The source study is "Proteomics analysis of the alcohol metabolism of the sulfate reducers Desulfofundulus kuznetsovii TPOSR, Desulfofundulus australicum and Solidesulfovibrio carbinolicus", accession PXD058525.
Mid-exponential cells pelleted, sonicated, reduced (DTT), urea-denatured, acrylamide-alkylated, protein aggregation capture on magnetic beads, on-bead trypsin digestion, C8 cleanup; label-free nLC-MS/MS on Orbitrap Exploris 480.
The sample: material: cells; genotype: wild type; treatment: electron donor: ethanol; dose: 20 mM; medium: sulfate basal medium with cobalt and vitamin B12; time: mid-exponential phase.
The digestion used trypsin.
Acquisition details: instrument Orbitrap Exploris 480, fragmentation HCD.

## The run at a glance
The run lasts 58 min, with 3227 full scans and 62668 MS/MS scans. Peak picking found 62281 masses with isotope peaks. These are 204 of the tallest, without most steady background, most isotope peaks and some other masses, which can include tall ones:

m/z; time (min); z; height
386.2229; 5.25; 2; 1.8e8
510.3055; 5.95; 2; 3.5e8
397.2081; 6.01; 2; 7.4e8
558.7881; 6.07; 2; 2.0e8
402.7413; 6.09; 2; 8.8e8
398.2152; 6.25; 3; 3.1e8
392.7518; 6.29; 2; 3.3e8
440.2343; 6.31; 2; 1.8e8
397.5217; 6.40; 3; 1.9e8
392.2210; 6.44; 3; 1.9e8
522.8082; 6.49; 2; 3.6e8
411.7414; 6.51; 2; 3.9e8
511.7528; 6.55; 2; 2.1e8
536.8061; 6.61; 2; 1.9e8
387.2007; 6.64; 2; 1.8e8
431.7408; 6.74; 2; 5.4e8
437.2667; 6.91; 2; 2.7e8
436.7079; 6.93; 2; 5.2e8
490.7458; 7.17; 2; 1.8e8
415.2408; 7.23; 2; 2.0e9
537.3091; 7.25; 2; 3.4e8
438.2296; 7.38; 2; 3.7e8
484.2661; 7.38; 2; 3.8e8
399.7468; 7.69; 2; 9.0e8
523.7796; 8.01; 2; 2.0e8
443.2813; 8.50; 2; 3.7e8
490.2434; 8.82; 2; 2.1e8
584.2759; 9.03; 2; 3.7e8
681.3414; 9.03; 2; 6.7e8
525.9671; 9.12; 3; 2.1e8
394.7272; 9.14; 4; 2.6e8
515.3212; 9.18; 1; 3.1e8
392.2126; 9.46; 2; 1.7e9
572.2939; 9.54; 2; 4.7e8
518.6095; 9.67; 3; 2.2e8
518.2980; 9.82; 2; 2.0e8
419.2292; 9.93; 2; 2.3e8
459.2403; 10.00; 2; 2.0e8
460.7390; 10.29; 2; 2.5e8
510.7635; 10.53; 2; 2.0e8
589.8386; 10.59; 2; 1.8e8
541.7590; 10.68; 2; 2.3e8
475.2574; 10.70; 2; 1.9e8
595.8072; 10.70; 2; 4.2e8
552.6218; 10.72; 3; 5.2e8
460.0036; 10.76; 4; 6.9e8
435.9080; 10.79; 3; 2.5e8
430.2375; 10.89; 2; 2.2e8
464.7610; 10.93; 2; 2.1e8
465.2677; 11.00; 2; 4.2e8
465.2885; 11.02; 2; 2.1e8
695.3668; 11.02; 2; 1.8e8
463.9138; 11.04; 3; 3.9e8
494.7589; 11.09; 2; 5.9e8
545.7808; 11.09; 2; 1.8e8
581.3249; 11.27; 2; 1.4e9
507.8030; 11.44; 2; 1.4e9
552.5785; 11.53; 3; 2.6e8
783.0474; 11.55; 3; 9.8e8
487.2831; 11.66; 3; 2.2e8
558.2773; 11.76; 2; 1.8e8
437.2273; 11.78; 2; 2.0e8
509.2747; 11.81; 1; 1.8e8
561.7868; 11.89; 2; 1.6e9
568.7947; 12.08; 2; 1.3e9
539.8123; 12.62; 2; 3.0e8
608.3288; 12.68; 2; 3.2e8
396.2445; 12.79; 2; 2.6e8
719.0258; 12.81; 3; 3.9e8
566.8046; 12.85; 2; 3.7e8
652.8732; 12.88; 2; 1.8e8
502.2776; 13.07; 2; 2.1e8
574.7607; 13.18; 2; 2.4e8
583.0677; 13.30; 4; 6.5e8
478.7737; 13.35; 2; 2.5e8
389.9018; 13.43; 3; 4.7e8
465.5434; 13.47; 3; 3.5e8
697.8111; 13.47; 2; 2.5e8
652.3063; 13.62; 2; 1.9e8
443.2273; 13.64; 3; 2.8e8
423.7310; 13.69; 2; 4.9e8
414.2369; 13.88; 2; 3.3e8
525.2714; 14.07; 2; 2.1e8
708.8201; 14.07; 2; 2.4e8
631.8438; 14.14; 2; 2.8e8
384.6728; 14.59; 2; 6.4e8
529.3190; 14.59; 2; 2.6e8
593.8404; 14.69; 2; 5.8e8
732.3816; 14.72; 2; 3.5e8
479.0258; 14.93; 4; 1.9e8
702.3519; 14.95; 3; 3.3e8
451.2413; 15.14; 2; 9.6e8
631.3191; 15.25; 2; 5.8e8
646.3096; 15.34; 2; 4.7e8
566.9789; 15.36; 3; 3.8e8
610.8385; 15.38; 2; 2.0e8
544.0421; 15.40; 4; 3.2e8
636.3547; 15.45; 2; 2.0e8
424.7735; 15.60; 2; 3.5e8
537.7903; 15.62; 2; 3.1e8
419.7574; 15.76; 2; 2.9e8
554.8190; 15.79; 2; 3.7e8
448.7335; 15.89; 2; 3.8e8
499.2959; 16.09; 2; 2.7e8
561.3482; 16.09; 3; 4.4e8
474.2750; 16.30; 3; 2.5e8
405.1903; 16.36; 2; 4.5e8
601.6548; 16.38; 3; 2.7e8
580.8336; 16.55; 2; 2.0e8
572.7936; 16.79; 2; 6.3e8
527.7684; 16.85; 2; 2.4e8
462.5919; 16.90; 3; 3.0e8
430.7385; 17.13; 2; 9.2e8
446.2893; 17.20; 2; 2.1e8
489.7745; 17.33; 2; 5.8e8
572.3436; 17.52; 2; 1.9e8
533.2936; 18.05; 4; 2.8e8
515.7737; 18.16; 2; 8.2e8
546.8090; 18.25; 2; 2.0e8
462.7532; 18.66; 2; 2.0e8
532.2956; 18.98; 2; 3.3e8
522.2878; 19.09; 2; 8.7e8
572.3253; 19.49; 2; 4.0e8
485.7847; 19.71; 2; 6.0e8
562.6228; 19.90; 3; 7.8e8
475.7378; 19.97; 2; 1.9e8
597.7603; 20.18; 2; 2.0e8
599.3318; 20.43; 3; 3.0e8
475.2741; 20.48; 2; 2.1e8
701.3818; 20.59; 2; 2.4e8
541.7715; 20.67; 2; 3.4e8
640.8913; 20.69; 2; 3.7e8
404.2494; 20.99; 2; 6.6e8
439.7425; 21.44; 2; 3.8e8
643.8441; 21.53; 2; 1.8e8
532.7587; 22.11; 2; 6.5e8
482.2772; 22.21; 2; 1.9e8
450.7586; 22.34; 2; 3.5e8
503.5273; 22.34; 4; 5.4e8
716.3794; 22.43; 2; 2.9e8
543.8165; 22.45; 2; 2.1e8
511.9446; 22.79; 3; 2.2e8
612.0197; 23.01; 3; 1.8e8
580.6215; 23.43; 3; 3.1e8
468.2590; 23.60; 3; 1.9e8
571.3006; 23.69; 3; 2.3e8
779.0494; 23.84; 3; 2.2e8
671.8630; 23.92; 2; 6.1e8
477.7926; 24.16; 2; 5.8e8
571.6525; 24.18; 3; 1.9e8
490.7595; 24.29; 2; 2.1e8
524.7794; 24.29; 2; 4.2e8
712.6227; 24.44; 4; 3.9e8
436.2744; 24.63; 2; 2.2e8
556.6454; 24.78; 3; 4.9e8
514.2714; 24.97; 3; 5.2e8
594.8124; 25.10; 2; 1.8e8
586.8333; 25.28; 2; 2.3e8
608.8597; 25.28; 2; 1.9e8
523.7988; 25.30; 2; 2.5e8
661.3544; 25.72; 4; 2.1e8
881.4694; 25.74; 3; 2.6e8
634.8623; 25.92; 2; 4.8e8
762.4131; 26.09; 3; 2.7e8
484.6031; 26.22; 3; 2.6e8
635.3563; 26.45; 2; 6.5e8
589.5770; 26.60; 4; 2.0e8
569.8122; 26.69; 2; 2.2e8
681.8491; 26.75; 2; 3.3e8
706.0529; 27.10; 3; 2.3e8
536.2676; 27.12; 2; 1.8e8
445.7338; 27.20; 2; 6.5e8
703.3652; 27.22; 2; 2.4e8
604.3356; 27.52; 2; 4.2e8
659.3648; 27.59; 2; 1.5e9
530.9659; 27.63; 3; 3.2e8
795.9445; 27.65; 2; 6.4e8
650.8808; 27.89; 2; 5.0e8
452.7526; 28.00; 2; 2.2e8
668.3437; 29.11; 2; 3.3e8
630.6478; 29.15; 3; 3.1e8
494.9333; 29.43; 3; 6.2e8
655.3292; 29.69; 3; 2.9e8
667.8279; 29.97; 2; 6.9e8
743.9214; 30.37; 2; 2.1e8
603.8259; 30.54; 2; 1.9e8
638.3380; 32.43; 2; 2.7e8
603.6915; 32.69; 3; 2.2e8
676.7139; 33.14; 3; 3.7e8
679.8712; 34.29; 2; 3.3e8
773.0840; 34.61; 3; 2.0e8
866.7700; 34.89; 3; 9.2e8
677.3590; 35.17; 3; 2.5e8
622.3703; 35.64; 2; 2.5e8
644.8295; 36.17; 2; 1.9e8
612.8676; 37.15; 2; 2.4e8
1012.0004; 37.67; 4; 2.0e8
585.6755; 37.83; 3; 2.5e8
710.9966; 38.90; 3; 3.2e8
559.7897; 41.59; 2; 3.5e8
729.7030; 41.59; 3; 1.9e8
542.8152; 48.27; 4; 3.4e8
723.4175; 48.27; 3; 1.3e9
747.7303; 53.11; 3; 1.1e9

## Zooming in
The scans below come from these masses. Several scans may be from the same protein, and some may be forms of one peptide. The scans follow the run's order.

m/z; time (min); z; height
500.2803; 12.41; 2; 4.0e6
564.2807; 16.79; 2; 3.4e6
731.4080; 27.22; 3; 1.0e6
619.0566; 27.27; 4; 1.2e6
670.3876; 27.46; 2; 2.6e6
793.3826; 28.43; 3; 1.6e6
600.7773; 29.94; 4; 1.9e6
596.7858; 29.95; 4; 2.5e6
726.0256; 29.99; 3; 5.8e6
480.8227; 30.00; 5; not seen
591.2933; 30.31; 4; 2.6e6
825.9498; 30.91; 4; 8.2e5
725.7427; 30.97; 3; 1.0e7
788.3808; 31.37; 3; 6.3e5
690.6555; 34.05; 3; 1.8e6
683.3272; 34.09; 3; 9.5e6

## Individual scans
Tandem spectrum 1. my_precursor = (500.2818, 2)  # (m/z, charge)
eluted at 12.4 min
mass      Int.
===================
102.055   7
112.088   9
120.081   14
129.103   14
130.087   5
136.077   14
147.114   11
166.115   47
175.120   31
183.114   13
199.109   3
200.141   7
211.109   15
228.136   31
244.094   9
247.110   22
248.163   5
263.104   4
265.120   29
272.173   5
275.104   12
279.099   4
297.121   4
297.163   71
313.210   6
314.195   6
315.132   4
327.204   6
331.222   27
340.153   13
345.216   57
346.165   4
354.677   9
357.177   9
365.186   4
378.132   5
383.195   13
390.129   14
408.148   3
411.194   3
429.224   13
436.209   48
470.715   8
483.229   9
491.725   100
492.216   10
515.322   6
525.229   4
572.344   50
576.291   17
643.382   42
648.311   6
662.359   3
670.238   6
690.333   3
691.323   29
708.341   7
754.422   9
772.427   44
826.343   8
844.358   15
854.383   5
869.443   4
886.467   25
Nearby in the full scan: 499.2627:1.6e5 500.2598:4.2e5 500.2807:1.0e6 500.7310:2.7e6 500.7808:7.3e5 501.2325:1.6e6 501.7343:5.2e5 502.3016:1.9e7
Interpretation: LNEAGGLPTK - 99%
Protein: Aldehyde ferredoxin oxidoreductase (C3Y92_00790, A0A4V0YQC8, Solidesulfovibrio carbinolicus)
Annotated peaks: 147.114 y1 | 248.163 y2 | 345.216 y3 | 515.322 y5 | 572.344 y6 | 643.382 y7 | 772.427 y8 | 886.467 y9 | 228.136 b2 | 357.177 b3 | 129.103 y1-H2O | 130.087 y1-NH3 | 327.204 y3-H2O | 869.443 y9-NH3 | 211.109 b2-NH3 | 340.153 b3-NH3 | 411.194 b4-NH3 | 525.229 b6-NH3 | 200.141 a2 | 297.121 internal NEA-H2O | 315.132 internal NEA | 102.055 immonium E

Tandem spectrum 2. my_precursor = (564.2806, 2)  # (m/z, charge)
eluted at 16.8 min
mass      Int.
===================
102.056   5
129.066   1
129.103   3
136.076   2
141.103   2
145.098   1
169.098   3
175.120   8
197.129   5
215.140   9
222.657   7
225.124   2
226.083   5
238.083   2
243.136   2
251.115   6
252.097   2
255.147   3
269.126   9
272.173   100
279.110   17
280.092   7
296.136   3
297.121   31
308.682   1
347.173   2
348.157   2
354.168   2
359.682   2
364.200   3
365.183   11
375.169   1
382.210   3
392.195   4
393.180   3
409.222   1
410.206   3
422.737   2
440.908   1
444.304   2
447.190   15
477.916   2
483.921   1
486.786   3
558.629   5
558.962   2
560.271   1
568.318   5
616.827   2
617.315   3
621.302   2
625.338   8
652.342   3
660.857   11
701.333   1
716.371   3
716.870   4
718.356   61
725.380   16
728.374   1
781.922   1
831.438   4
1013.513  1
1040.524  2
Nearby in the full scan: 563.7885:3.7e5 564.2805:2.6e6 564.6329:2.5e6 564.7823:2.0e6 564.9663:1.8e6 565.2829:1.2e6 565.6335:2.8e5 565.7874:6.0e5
Interpretation: N[Ammonia-loss]QAIPAYDPR - 55% / NQ[Ammonia-loss]AIPAYDPR - 20% / other - 25%
Protein: Aldehyde ferredoxin oxidoreductase (C3Y92_00790, A0A4V0YQC8, Solidesulfovibrio carbinolicus), if the peptide is right
Annotated peaks under the best match: 175.120 y1 | 272.173 y2 | 621.302 y5 | 718.356 y6 | 359.682 y6²⁺ | 831.438 y7 | 226.083 b2 | 297.121 b3 | 410.206 b4 | 255.147 y2-NH3 | 701.333 y6-NH3 | 1013.513 y9-NH3 | 279.110 b3-H2O | 280.092 b3-NH3 | 392.195 b4-H2O | 393.180 b4-NH3 | 269.126 a3 | 382.210 a4 | 141.103 internal PA-CO | 169.098 internal PA | 447.190 internal PAYD | 136.076 immonium Y

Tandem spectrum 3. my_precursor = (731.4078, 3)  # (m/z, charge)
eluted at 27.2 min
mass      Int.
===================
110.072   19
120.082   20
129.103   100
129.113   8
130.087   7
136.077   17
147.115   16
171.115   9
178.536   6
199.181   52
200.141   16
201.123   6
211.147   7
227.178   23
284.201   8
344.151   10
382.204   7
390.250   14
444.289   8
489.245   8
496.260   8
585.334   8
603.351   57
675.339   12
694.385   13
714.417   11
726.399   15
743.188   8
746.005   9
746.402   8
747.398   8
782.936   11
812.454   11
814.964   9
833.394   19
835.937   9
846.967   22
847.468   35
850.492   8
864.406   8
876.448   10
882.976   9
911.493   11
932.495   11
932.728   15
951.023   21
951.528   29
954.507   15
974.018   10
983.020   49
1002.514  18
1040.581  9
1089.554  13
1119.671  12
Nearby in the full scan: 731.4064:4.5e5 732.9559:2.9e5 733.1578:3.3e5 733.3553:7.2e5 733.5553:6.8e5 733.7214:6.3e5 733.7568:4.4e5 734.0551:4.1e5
Interpretation: ILGSGAGALGQM[Oxidation]YGLSRVPTVK via the M+1 peak - 90%
Protein: Aldehyde ferredoxin oxidoreductase (C3Y92_00790, A0A4V0YQC8, Solidesulfovibrio carbinolicus)
Annotated peaks: 147.115 y1 | 444.289 y4 | 1119.671 y10 | 726.399 y13²⁺ | 782.936 y14²⁺ | 846.967 y16²⁺ | 954.507 y19²⁺ | 983.020 y20²⁺ | 227.178 b2 | 284.201 b3 | 129.103 y1-H2O | 130.087 y1-NH3 | 814.964 y16-CH4SO²⁺ | 951.023 y20-CH4SO²⁺ | 974.018 y20-H2O²⁺ | 199.181 a2 | 136.077 immonium Y | 847.468 y16²⁺ 13C | 951.528 y20-CH4SO²⁺ 13C

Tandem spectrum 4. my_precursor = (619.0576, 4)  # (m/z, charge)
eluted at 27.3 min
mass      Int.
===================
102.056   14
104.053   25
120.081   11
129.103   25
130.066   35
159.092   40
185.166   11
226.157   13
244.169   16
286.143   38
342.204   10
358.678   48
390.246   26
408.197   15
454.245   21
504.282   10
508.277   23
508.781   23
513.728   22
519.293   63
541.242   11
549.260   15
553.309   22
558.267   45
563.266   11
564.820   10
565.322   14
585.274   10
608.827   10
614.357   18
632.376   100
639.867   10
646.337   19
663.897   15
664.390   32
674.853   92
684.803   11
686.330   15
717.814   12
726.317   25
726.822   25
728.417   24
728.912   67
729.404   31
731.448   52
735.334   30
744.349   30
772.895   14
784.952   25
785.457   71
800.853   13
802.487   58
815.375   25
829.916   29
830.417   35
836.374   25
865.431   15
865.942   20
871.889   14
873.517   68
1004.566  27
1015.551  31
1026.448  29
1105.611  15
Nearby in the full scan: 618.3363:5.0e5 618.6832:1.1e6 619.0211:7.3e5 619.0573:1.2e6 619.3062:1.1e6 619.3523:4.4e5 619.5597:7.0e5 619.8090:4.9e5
Interpretation: TGRNEWANN[Ammonia-loss]VGGETMAAVIESRK - 65% / TGRNEWAN[Ammonia-loss]NVGGETMAAVIESRK - 10% / other - 25%
Protein: Aldehyde ferredoxin oxidoreductase (C3Y92_00790, A0A4V0YQC8, Solidesulfovibrio carbinolicus), if the peptide is right
Annotated peaks under the best match: 390.246 y3 | 519.293 y4 | 632.376 y5 | 731.448 y6 | 802.487 y7 | 873.517 y8 | 1004.566 y9 | 1105.611 y10 | 553.309 y10²⁺ | 646.337 y12²⁺ | 674.853 y13²⁺ | 772.895 y15²⁺ | 829.916 y16²⁺ | 865.431 y17²⁺ | 558.267 b5 | 744.349 b6 | 815.375 b7 | 408.197 b7²⁺ | 1026.448 b9 | 513.728 b9²⁺ | 563.266 b10²⁺ | 684.803 b13²⁺ | 735.334 b14²⁺ | 800.853 b15²⁺ | 836.374 b16²⁺ | 871.889 b17²⁺ | 129.103 y1-H2O | 614.357 y5-H2O | 785.457 y7-NH3 | 608.827 y11-H2O²⁺ | 541.242 b5-NH3 | 726.317 b14-H2O²⁺ | 726.822 b14-NH3²⁺ | 342.204 internal VIE | 102.056 immonium E | 104.053 immonium M | 159.092 immonium W | 830.417 y16²⁺ 13C

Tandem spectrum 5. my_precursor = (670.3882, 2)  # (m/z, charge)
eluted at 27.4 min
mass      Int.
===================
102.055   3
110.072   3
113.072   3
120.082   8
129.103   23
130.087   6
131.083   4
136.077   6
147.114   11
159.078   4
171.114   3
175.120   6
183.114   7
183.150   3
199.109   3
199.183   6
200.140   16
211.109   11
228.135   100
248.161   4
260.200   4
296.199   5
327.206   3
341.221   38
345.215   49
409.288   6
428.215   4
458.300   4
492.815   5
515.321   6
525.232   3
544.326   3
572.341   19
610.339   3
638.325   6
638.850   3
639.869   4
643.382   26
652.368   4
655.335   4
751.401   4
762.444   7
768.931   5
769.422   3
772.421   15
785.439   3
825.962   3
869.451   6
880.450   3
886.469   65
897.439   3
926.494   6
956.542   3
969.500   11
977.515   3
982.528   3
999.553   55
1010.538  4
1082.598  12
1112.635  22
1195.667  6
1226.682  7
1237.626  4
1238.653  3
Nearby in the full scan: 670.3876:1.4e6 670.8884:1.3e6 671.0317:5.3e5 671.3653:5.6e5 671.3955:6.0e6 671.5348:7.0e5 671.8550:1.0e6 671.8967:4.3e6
Compared with scan 1, the neutral mass is about 340.21 Da heavier. Shared peaks include that scan's y1, y2, y3, y5, y6, y7, y8 and y9.
Interpretation: INILNEAGGLPTK - 99%
Protein: Aldehyde ferredoxin oxidoreductase (C3Y92_00790, A0A4V0YQC8, Solidesulfovibrio carbinolicus)
Annotated peaks: 147.114 y1 | 248.161 y2 | 345.215 y3 | 458.300 y4 | 515.321 y5 | 572.341 y6 | 643.382 y7 | 772.421 y8 | 886.469 y9 | 999.553 y10 | 1112.635 y11 | 1226.682 y12 | 228.135 b2 | 341.221 b3 | 129.103 y1-H2O | 130.087 y1-NH3 | 327.206 y3-H2O | 982.528 y10-NH3 | 211.109 b2-NH3 | 751.401 b7-NH3 | 200.140 a2 | 171.114 internal GL | 199.109 internal PT | 428.215 internal LNEA | 102.055 immonium E

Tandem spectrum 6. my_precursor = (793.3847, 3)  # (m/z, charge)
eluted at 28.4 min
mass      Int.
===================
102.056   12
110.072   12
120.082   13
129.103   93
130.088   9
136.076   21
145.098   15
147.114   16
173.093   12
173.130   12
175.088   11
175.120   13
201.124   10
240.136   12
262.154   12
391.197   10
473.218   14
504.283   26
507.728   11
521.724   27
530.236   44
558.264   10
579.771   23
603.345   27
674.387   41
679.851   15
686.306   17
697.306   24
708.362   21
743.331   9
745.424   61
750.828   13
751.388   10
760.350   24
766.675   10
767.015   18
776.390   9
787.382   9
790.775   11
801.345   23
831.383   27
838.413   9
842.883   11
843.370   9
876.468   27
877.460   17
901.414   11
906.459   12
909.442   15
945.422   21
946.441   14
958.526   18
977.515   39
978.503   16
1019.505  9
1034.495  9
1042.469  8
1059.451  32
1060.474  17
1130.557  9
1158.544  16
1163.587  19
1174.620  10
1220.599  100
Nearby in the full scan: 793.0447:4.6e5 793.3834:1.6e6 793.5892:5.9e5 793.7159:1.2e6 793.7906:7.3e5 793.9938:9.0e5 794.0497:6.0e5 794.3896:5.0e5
Interpretation: TGRNEW[Oxidation]ANNVGGETMAAVIESR - 90%
Protein: Aldehyde ferredoxin oxidoreductase (C3Y92_00790, A0A4V0YQC8, Solidesulfovibrio carbinolicus)
Annotated peaks: 175.120 y1 | 262.154 y2 | 391.197 y3 | 504.283 y4 | 603.345 y5 | 674.387 y6 | 745.424 y7 | 876.468 y8 | 977.515 y9 | 1163.587 y11 | 1220.599 y12 | 558.264 b5 | 760.350 b6 | 831.383 b7 | 945.422 b8 | 473.218 b8²⁺ | 1059.451 b9 | 530.236 b9²⁺ | 1158.544 b10 | 579.771 b10²⁺ | 708.362 y14-H2O²⁺ | 521.724 b9-NH3²⁺ | 743.331 b14-NH3²⁺ | 787.382 precursor-H2O³⁺ | 102.056 immonium E

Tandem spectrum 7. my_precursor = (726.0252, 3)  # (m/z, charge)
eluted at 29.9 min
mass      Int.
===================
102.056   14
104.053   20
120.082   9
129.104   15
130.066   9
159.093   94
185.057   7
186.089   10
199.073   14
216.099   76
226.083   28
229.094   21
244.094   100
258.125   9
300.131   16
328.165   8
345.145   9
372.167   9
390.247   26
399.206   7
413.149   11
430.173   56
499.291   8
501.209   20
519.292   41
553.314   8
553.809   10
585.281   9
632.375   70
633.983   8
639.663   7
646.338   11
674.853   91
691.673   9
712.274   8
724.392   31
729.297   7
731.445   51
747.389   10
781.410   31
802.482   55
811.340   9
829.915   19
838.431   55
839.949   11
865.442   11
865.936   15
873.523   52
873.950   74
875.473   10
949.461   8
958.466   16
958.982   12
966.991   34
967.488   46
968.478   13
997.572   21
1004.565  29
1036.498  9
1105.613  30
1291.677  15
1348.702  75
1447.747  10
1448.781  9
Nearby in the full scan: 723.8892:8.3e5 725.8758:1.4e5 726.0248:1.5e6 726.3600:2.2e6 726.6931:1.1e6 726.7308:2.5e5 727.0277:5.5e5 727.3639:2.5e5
Interpretation: NEWANNVGGETMAAVIESRK - 99%
Protein: Aldehyde ferredoxin oxidoreductase (C3Y92_00790, A0A4V0YQC8, Solidesulfovibrio carbinolicus)
Annotated peaks: 390.247 y3 | 519.292 y4 | 632.375 y5 | 731.445 y6 | 802.482 y7 | 873.523 y8 | 1004.565 y9 | 1105.613 y10 | 553.314 y10²⁺ | 1291.677 y12 | 646.338 y12²⁺ | 1348.702 y13 | 674.853 y13²⁺ | 1447.747 y14 | 724.392 y14²⁺ | 781.410 y15²⁺ | 838.431 y16²⁺ | 873.950 y17²⁺ | 966.991 y18²⁺ | 244.094 b2 | 430.173 b3 | 501.209 b4 | 729.297 b6 | 129.104 y1-H2O | 829.915 y16-NH3²⁺ | 865.442 y17-NH3²⁺ | 958.466 y18-NH3²⁺ | 226.083 b2-H2O | 413.149 b3-NH3 | 712.274 b6-NH3 | 811.340 b7-NH3 | 216.099 a2 | 186.089 internal AN | 229.094 internal NN | 258.125 internal WA | 300.131 internal ANN | 328.165 internal NNV | 345.145 internal GGET | 372.167 internal WAN | 102.056 immonium E | 104.053 immonium M | 159.093 immonium W | 865.936 y17-NH3²⁺ 13C | 967.488 y18²⁺ 13C

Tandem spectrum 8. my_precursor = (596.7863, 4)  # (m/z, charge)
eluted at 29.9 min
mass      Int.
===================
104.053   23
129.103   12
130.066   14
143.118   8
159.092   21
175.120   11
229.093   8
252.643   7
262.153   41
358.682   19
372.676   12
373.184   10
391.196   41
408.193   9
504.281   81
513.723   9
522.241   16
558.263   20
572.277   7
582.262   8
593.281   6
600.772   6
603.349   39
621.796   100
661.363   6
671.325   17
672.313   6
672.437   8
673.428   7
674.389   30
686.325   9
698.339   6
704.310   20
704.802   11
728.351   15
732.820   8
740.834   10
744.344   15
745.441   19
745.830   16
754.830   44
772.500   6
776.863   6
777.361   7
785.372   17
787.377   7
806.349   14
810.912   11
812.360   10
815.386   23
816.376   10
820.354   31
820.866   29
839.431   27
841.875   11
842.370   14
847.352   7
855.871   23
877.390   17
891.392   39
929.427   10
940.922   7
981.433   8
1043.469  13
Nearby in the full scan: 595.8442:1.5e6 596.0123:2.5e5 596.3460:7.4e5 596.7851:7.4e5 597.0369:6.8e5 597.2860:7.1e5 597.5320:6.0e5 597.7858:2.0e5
Relative to scan 6, the neutral mass is about 5.98 Da heavier. The peaks in common include scan 6's b5, y1, y2, y3, y4, y5 and y6.
Interpretation: TGRNEWANNVGGETMAAVIESR and a sodium ion in place of a proton (+21.982 Da), position not fixed by the fragments - 90%
Protein: Aldehyde ferredoxin oxidoreductase (C3Y92_00790, A0A4V0YQC8, Solidesulfovibrio carbinolicus)
Annotated peaks: 175.120 y1 | 262.153 y2 | 391.196 y3 | 504.281 y4 | 252.643 y4²⁺ | 603.349 y5 | 674.389 y6 | 593.281 y11²⁺ | 621.796 y12²⁺ | 671.325 y13²⁺ | 728.351 y14²⁺ | 785.372 y15²⁺ | 558.263 b5 | 744.344 b6 | 372.676 b6²⁺ | 815.386 b7 | 408.193 b7²⁺ | 929.427 b8 | 1043.469 b9 | 522.241 b9²⁺ | 704.310 b13²⁺ | 754.830 b14²⁺ | 820.354 b15²⁺ | 855.871 b16²⁺ | 891.392 b17²⁺ | 940.922 b18²⁺ | 373.184 y3-H2O | 776.863 y15-NH3²⁺ | 513.723 b9-NH3²⁺ | 745.830 b14-H2O²⁺ | 847.352 b16-NH3²⁺ | 229.093 internal NN | 104.053 immonium M | 159.092 immonium W | 777.361 y15-NH3²⁺ 13C

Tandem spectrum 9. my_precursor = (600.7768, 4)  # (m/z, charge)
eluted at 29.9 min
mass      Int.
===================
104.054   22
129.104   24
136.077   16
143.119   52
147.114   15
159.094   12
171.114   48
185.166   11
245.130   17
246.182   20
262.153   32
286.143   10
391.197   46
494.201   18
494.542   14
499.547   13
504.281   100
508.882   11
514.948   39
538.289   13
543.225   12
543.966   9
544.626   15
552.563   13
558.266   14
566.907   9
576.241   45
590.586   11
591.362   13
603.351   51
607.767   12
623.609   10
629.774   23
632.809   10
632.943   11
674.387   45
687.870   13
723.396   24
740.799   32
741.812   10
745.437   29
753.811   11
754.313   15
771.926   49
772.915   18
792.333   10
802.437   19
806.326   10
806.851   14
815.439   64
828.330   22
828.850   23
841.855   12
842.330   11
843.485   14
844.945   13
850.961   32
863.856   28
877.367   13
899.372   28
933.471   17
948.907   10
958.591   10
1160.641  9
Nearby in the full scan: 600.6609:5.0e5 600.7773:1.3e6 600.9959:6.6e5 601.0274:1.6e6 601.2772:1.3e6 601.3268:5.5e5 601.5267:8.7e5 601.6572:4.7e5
Interpretation: TGRNEWANNVGGETMAAVIESR plus a calcium ion in place of two protons (+37.947 Da), site not determined - 40% / other - 60%
Protein: Aldehyde ferredoxin oxidoreductase (C3Y92_00790, A0A4V0YQC8, Solidesulfovibrio carbinolicus), if the peptide is right
Annotated peaks: 262.153 y2 | 391.197 y3 | 504.281 y4 | 603.351 y5 | 674.387 y6 | 629.774 y12²⁺ | 558.266 b5 | 828.330 b15²⁺ | 863.856 b16²⁺ | 899.372 b17²⁺ | 948.907 b18²⁺ | 245.130 y2-NH3 | 753.811 b14-H2O²⁺ | 104.054 immonium M | 159.094 immonium W | 754.313 b14-H2O²⁺ 13C

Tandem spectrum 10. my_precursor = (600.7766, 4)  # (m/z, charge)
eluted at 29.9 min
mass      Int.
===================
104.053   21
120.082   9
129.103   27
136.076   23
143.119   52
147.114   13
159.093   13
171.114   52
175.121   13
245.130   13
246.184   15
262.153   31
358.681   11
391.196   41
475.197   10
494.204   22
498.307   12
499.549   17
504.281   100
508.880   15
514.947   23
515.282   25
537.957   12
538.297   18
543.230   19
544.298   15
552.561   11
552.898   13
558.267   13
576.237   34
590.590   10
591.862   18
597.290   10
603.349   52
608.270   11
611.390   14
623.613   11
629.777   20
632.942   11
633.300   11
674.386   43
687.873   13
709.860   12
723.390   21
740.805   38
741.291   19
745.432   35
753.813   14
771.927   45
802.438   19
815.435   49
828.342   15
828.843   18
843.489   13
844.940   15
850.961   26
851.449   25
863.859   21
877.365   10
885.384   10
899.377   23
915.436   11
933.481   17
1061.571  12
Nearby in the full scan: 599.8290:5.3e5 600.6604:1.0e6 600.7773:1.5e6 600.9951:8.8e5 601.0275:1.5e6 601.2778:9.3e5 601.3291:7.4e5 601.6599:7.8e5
Interpretation: TGRNEWANNVGGETMAAVIESR plus a calcium ion in place of two protons (+37.947 Da), site not determined - 40% / other - 60%
Protein: Aldehyde ferredoxin oxidoreductase (C3Y92_00790, A0A4V0YQC8, Solidesulfovibrio carbinolicus), if the peptide is right
Annotated peaks: 175.121 y1 | 262.153 y2 | 391.196 y3 | 504.281 y4 | 603.349 y5 | 674.386 y6 | 745.432 y7 | 629.777 y12²⁺ | 558.267 b5 | 828.342 b15²⁺ | 863.859 b16²⁺ | 899.377 b17²⁺ | 245.130 y2-NH3 | 753.813 b14-H2O²⁺ | 104.053 immonium M | 159.093 immonium W | 828.843 b15²⁺ 13C

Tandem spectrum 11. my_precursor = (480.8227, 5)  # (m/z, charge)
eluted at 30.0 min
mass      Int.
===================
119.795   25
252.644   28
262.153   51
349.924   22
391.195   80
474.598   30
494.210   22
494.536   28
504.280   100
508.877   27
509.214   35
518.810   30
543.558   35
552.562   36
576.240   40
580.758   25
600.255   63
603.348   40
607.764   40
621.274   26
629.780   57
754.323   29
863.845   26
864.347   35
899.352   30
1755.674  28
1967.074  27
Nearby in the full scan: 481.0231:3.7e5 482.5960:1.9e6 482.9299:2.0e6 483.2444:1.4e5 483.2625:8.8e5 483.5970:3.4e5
Interpretation: TGRNEWANNVGGETMAAVIESR with a calcium ion in place of two protons (+37.947 Da) (unlocalised) - 40% / other - 60%
Protein: Aldehyde ferredoxin oxidoreductase (C3Y92_00790, A0A4V0YQC8, Solidesulfovibrio carbinolicus), if the peptide is right
Annotated peaks: 262.153 y2 | 391.195 y3 | 504.280 y4 | 252.644 y4²⁺ | 603.348 y5 | 629.780 y12²⁺ | 863.845 b16²⁺ | 864.347 b16²⁺ 13C

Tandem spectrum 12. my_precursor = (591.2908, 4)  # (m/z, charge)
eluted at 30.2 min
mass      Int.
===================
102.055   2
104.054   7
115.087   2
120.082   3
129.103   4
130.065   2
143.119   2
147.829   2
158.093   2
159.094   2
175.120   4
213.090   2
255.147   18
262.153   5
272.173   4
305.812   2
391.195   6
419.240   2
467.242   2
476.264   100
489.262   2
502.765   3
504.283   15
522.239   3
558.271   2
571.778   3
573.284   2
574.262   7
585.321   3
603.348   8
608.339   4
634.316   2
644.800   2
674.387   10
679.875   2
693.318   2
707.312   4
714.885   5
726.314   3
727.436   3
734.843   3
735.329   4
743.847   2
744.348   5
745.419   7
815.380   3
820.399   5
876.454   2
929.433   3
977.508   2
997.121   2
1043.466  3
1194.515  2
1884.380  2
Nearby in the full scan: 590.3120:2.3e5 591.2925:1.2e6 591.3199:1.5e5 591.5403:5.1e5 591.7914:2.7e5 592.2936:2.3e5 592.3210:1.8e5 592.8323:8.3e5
Compared with scan 6, this peptide measures about 16.00 Da lighter. The peaks in common include scan 6's y2, y3, y4, y5, y6, y7, y8 and y9. Moved by the same mass, divided by the ion's charge: scan 6's b6 to 744.348, b7 to 815.380, b8 to 929.433, b9 to 1043.466, b9²⁺ to 522.239.
Interpretation: TGRNEWANNVGGETMAAVIESR - 99%
Protein: Aldehyde ferredoxin oxidoreductase (C3Y92_00790, A0A4V0YQC8, Solidesulfovibrio carbinolicus)
Annotated peaks: 175.120 y1 | 262.153 y2 | 391.195 y3 | 504.283 y4 | 603.348 y5 | 674.387 y6 | 745.419 y7 | 876.454 y8 | 977.508 y9 | 489.262 y9²⁺ | 158.093 b3²⁺ | 558.271 b5 | 744.348 b6 | 815.380 b7 | 929.433 b8 | 1043.466 b9 | 522.239 b9²⁺ | 571.778 b10²⁺ | 693.318 b13²⁺ | 743.847 b14²⁺ | 573.284 y11-H2O²⁺ | 734.843 b14-H2O²⁺ | 735.329 b14-NH3²⁺ | 102.055 immonium E | 104.054 immonium M | 159.094 immonium W

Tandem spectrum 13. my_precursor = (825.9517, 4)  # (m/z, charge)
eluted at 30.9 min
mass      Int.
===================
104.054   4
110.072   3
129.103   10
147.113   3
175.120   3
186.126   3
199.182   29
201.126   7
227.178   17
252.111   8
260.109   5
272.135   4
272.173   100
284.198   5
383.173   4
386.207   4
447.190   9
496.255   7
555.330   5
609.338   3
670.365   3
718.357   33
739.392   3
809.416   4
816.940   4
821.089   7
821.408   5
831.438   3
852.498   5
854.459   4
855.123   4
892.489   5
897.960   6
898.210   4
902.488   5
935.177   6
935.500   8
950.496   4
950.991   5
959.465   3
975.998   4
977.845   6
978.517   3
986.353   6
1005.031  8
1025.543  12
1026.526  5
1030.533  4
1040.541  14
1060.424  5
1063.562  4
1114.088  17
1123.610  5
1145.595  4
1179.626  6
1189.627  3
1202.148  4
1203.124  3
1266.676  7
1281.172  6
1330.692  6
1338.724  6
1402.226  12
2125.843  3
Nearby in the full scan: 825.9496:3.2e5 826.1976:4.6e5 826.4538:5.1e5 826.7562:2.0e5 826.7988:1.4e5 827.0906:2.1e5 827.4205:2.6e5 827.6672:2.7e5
Interpretation: ILGSGAGALGQMYGLSRVPTVKNQAIPAYDPR - 90%
Protein: Aldehyde ferredoxin oxidoreductase (C3Y92_00790, A0A4V0YQC8, Solidesulfovibrio carbinolicus)
Annotated peaks: 175.120 y1 | 272.173 y2 | 718.357 y6 | 831.438 y7 | 902.488 y8 | 1030.533 y9 | 1281.172 y23²⁺ | 854.459 y23³⁺ | 1025.543 y30³⁺ | 227.178 b2 | 284.198 b3 | 816.940 b17²⁺ | 1114.088 y20-H2O²⁺ | 1179.626 y21-H2O²⁺ | 609.338 b8-H2O | 199.182 a2 | 201.126 internal LS | 260.109 internal QM | 447.190 internal PAYD | 104.054 immonium M

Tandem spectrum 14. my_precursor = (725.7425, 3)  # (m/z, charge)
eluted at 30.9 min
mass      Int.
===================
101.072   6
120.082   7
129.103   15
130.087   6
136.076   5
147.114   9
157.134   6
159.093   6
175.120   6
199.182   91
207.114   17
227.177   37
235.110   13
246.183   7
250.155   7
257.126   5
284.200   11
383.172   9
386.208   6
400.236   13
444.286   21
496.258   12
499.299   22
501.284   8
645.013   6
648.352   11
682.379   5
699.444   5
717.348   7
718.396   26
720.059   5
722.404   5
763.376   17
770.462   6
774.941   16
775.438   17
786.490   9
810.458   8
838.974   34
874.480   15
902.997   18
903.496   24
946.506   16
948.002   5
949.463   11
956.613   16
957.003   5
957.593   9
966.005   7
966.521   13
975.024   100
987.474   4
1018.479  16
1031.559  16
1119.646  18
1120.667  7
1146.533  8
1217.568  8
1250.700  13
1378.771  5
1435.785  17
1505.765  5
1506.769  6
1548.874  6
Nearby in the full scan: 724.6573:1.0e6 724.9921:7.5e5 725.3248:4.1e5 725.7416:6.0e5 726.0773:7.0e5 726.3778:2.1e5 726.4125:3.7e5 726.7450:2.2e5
Relative to scan 13, this peptide measures about 1125.57 Da lighter. The peaks in common include scan 13's b2 and b3. Moved by the same mass, divided by the ion's charge: scan 13's y23²⁺ to 718.396 (y13²⁺ here).
Interpretation: ILGSGAGALGQMYGLSRVPTVK - 99%
Protein: Aldehyde ferredoxin oxidoreductase (C3Y92_00790, A0A4V0YQC8, Solidesulfovibrio carbinolicus)
Annotated peaks: 147.114 y1 | 246.183 y2 | 444.286 y4 | 786.490 y7 | 1250.700 y11 | 1378.771 y12 | 1435.785 y13 | 718.396 y13²⁺ | 1548.874 y14 | 774.941 y14²⁺ | 810.458 y15²⁺ | 838.974 y16²⁺ | 874.480 y17²⁺ | 902.997 y18²⁺ | 946.506 y19²⁺ | 975.024 y20²⁺ | 1031.559 y21²⁺ | 227.177 b2 | 284.200 b3 | 129.103 y1-H2O | 130.087 y1-NH3 | 966.521 y20-NH3²⁺ | 957.003 b20-NH3²⁺ | 199.182 a2 | 720.059 precursor-NH3³⁺ | 257.126 internal GAGA | 101.072 immonium Q | 136.076 immonium Y | 775.438 y14²⁺ 13C | 903.496 y18²⁺ 13C

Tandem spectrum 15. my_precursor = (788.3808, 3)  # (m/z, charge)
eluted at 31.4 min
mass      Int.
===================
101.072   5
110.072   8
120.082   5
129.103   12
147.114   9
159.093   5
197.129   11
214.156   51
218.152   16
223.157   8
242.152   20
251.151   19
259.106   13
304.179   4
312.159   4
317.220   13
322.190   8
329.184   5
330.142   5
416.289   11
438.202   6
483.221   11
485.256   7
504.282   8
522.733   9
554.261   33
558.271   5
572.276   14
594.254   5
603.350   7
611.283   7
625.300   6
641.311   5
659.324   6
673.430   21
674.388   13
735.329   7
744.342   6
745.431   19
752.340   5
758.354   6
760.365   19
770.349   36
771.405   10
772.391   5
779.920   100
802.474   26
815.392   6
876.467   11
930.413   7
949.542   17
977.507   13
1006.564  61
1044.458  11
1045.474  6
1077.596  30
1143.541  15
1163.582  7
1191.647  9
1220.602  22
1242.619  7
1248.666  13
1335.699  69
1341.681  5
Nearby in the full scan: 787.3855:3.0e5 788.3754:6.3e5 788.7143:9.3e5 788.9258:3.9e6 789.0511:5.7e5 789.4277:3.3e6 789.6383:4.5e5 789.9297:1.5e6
Against scan 12, this peptide measures about 0.99 Da heavier. Recurring here: that scan's b5, b6, b7, y4, y5, y6, y7 and y8. Moved by the same mass, divided by the ion's charge: that scan's b8 to 930.413, b9 to 1044.458, b9²⁺ to 522.733.
Interpretation: TGRNEWAN[Deamidated]NVGGETMAAVIESR - 95%
Protein: Aldehyde ferredoxin oxidoreductase (C3Y92_00790, A0A4V0YQC8, Solidesulfovibrio carbinolicus)
Annotated peaks: 504.282 y4 | 603.350 y5 | 674.388 y6 | 745.431 y7 | 876.467 y8 | 1163.582 y11 | 1220.602 y12 | 558.271 b5 | 744.342 b6 | 815.392 b7 | 930.413 b8 | 1044.458 b9 | 522.733 b9²⁺ | 329.184 y6-NH3²⁺ | 735.329 b14-H2O²⁺ | 159.093 immonium W

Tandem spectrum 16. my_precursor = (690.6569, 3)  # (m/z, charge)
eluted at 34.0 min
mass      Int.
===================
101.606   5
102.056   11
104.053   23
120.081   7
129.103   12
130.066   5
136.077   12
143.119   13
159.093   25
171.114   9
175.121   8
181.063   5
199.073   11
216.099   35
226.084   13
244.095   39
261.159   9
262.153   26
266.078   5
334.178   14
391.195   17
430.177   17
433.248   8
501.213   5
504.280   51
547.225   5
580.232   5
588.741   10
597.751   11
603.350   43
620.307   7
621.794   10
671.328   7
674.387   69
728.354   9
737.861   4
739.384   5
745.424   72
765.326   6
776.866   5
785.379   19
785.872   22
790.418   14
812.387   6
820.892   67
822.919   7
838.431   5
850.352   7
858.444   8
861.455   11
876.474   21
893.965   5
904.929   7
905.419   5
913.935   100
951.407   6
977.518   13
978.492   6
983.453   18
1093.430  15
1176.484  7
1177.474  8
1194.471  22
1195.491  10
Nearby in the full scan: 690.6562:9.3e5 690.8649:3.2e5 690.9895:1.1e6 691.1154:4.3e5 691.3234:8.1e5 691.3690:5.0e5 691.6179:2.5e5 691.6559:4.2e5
Compared with scan 8, this peptide measures about 314.17 Da lighter. The peaks in common include that scan's y3, y4, y5, y6, y12²⁺, y13²⁺, y14²⁺ and y15²⁺. Shifted by that mass: that scan's b5 to 244.095 (b2 here), b6 to 430.177 (b3 here), b7 to 501.213 (b4 here).
Interpretation: NEWANNVGGETMAAVIESR + a sodium ion in place of a proton (+21.982 Da) (site open) - 90%
Protein: Aldehyde ferredoxin oxidoreductase (C3Y92_00790, A0A4V0YQC8, Solidesulfovibrio carbinolicus)
Annotated peaks: 175.121 y1 | 262.153 y2 | 391.195 y3 | 504.280 y4 | 603.350 y5 | 674.387 y6 | 745.424 y7 | 876.474 y8 | 977.518 y9 | 621.794 y12²⁺ | 671.328 y13²⁺ | 728.354 y14²⁺ | 785.379 y15²⁺ | 820.892 y16²⁺ | 913.935 y17²⁺ | 244.095 b2 | 430.177 b3 | 501.213 b4 | 1093.430 b10 | 1194.471 b11 | 858.444 y8-H2O | 776.866 y15-NH3²⁺ | 812.387 y16-NH3²⁺ | 904.929 y17-H2O²⁺ | 905.419 y17-NH3²⁺ | 226.084 b2-H2O | 1176.484 b11-H2O | 1177.474 b11-NH3 | 216.099 a2 | 143.119 internal AV-CO | 171.114 internal AV | 266.078 internal GGE[Cation:Na] | 102.056 immonium E | 104.053 immonium M | 159.093 immonium W

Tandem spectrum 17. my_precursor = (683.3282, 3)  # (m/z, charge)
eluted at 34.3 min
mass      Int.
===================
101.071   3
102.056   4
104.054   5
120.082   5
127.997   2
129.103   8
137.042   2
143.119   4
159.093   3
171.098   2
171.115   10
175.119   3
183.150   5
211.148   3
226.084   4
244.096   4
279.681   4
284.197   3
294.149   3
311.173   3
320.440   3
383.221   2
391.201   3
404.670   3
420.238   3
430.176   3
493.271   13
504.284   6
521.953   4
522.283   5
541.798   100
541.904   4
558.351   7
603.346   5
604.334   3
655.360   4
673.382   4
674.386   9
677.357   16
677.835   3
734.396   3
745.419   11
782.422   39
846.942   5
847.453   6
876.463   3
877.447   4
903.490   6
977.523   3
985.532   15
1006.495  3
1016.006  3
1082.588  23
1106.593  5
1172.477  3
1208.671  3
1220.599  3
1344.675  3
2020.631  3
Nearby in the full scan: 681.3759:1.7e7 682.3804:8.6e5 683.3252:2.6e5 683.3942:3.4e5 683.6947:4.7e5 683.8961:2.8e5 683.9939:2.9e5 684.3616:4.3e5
Relative to scan 16, this peptide measures about 21.99 Da lighter. The peaks in common include scan 16's y1, y3, y4, y5, y6, y7, y8 and y9. Moved by the same mass: that scan's b11 to 1172.477.
Interpretation: NEWANNVGGETMAAVIESR - 99%
Protein: Aldehyde ferredoxin oxidoreductase (C3Y92_00790, A0A4V0YQC8, Solidesulfovibrio carbinolicus)
Annotated peaks: 175.119 y1 | 391.201 y3 | 504.284 y4 | 603.346 y5 | 674.386 y6 | 745.419 y7 | 876.463 y8 | 977.523 y9 | 1220.599 y12 | 244.096 b2 | 430.176 b3 | 1172.477 b11 | 226.084 b2-H2O | 102.056 immonium E | 104.054 immonium M | 159.093 immonium W

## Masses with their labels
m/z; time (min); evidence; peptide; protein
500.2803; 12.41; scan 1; LNEAGGLPTK; Aldehyde ferredoxin oxidoreductase (A0A4V0YQC8)
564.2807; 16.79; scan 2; N[Ammonia-loss]QAIPAYDPR (uncertain); Aldehyde ferredoxin oxidoreductase (A0A4V0YQC8), if the peptide is right
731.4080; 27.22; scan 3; ILGSGAGALGQM[Oxidation]YGLSRVPTVK via the M+1 peak; Aldehyde ferredoxin oxidoreductase (A0A4V0YQC8)
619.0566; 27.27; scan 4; TGRNEWANN[Ammonia-loss]VGGETMAAVIESRK (uncertain); Aldehyde ferredoxin oxidoreductase (A0A4V0YQC8), if the peptide is right
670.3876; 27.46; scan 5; INILNEAGGLPTK; Aldehyde ferredoxin oxidoreductase (A0A4V0YQC8)
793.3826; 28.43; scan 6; TGRNEW[Oxidation]ANNVGGETMAAVIESR; Aldehyde ferredoxin oxidoreductase (A0A4V0YQC8)
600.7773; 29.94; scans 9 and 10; TGRNEWANNVGGETMAAVIESR and a calcium ion in place of two protons (+37.947 Da), position not fixed by the fragments (only a guess); Aldehyde ferredoxin oxidoreductase (A0A4V0YQC8), if the peptide is right
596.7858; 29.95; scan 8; TGRNEWANNVGGETMAAVIESR with a sodium ion in place of a proton (+21.982 Da) (unlocalised); Aldehyde ferredoxin oxidoreductase (A0A4V0YQC8)
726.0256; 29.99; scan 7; NEWANNVGGETMAAVIESRK; Aldehyde ferredoxin oxidoreductase (A0A4V0YQC8)
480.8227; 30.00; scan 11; TGRNEWANNVGGETMAAVIESR and a calcium ion in place of two protons (+37.947 Da), position not fixed by the fragments (only a guess); Aldehyde ferredoxin oxidoreductase (A0A4V0YQC8), if the peptide is right
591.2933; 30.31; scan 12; TGRNEWANNVGGETMAAVIESR; Aldehyde ferredoxin oxidoreductase (A0A4V0YQC8)
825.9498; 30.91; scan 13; ILGSGAGALGQMYGLSRVPTVKNQAIPAYDPR; Aldehyde ferredoxin oxidoreductase (A0A4V0YQC8)
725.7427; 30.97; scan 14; ILGSGAGALGQMYGLSRVPTVK; Aldehyde ferredoxin oxidoreductase (A0A4V0YQC8)
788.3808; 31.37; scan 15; TGRNEWAN[Deamidated]NVGGETMAAVIESR; Aldehyde ferredoxin oxidoreductase (A0A4V0YQC8)
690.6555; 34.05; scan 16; NEWANNVGGETMAAVIESR + a sodium ion in place of a proton (+21.982 Da) (site open); Aldehyde ferredoxin oxidoreductase (A0A4V0YQC8)
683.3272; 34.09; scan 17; NEWANNVGGETMAAVIESR; Aldehyde ferredoxin oxidoreductase (A0A4V0YQC8)

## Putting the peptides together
- Scans 1, 3, 5, 6, 7, 8, 12, 13, 14, 15, 16 and 17: 7 peptides of Aldehyde ferredoxin oxidoreductase (C3Y92_00790, A0A4V0YQC8, Solidesulfovibrio carbinolicus). These scans cover residues 249-261, 265-287 and 392-423 of its 575 residues. Scans 2, 4, 9, 10 and 11 may belong here too.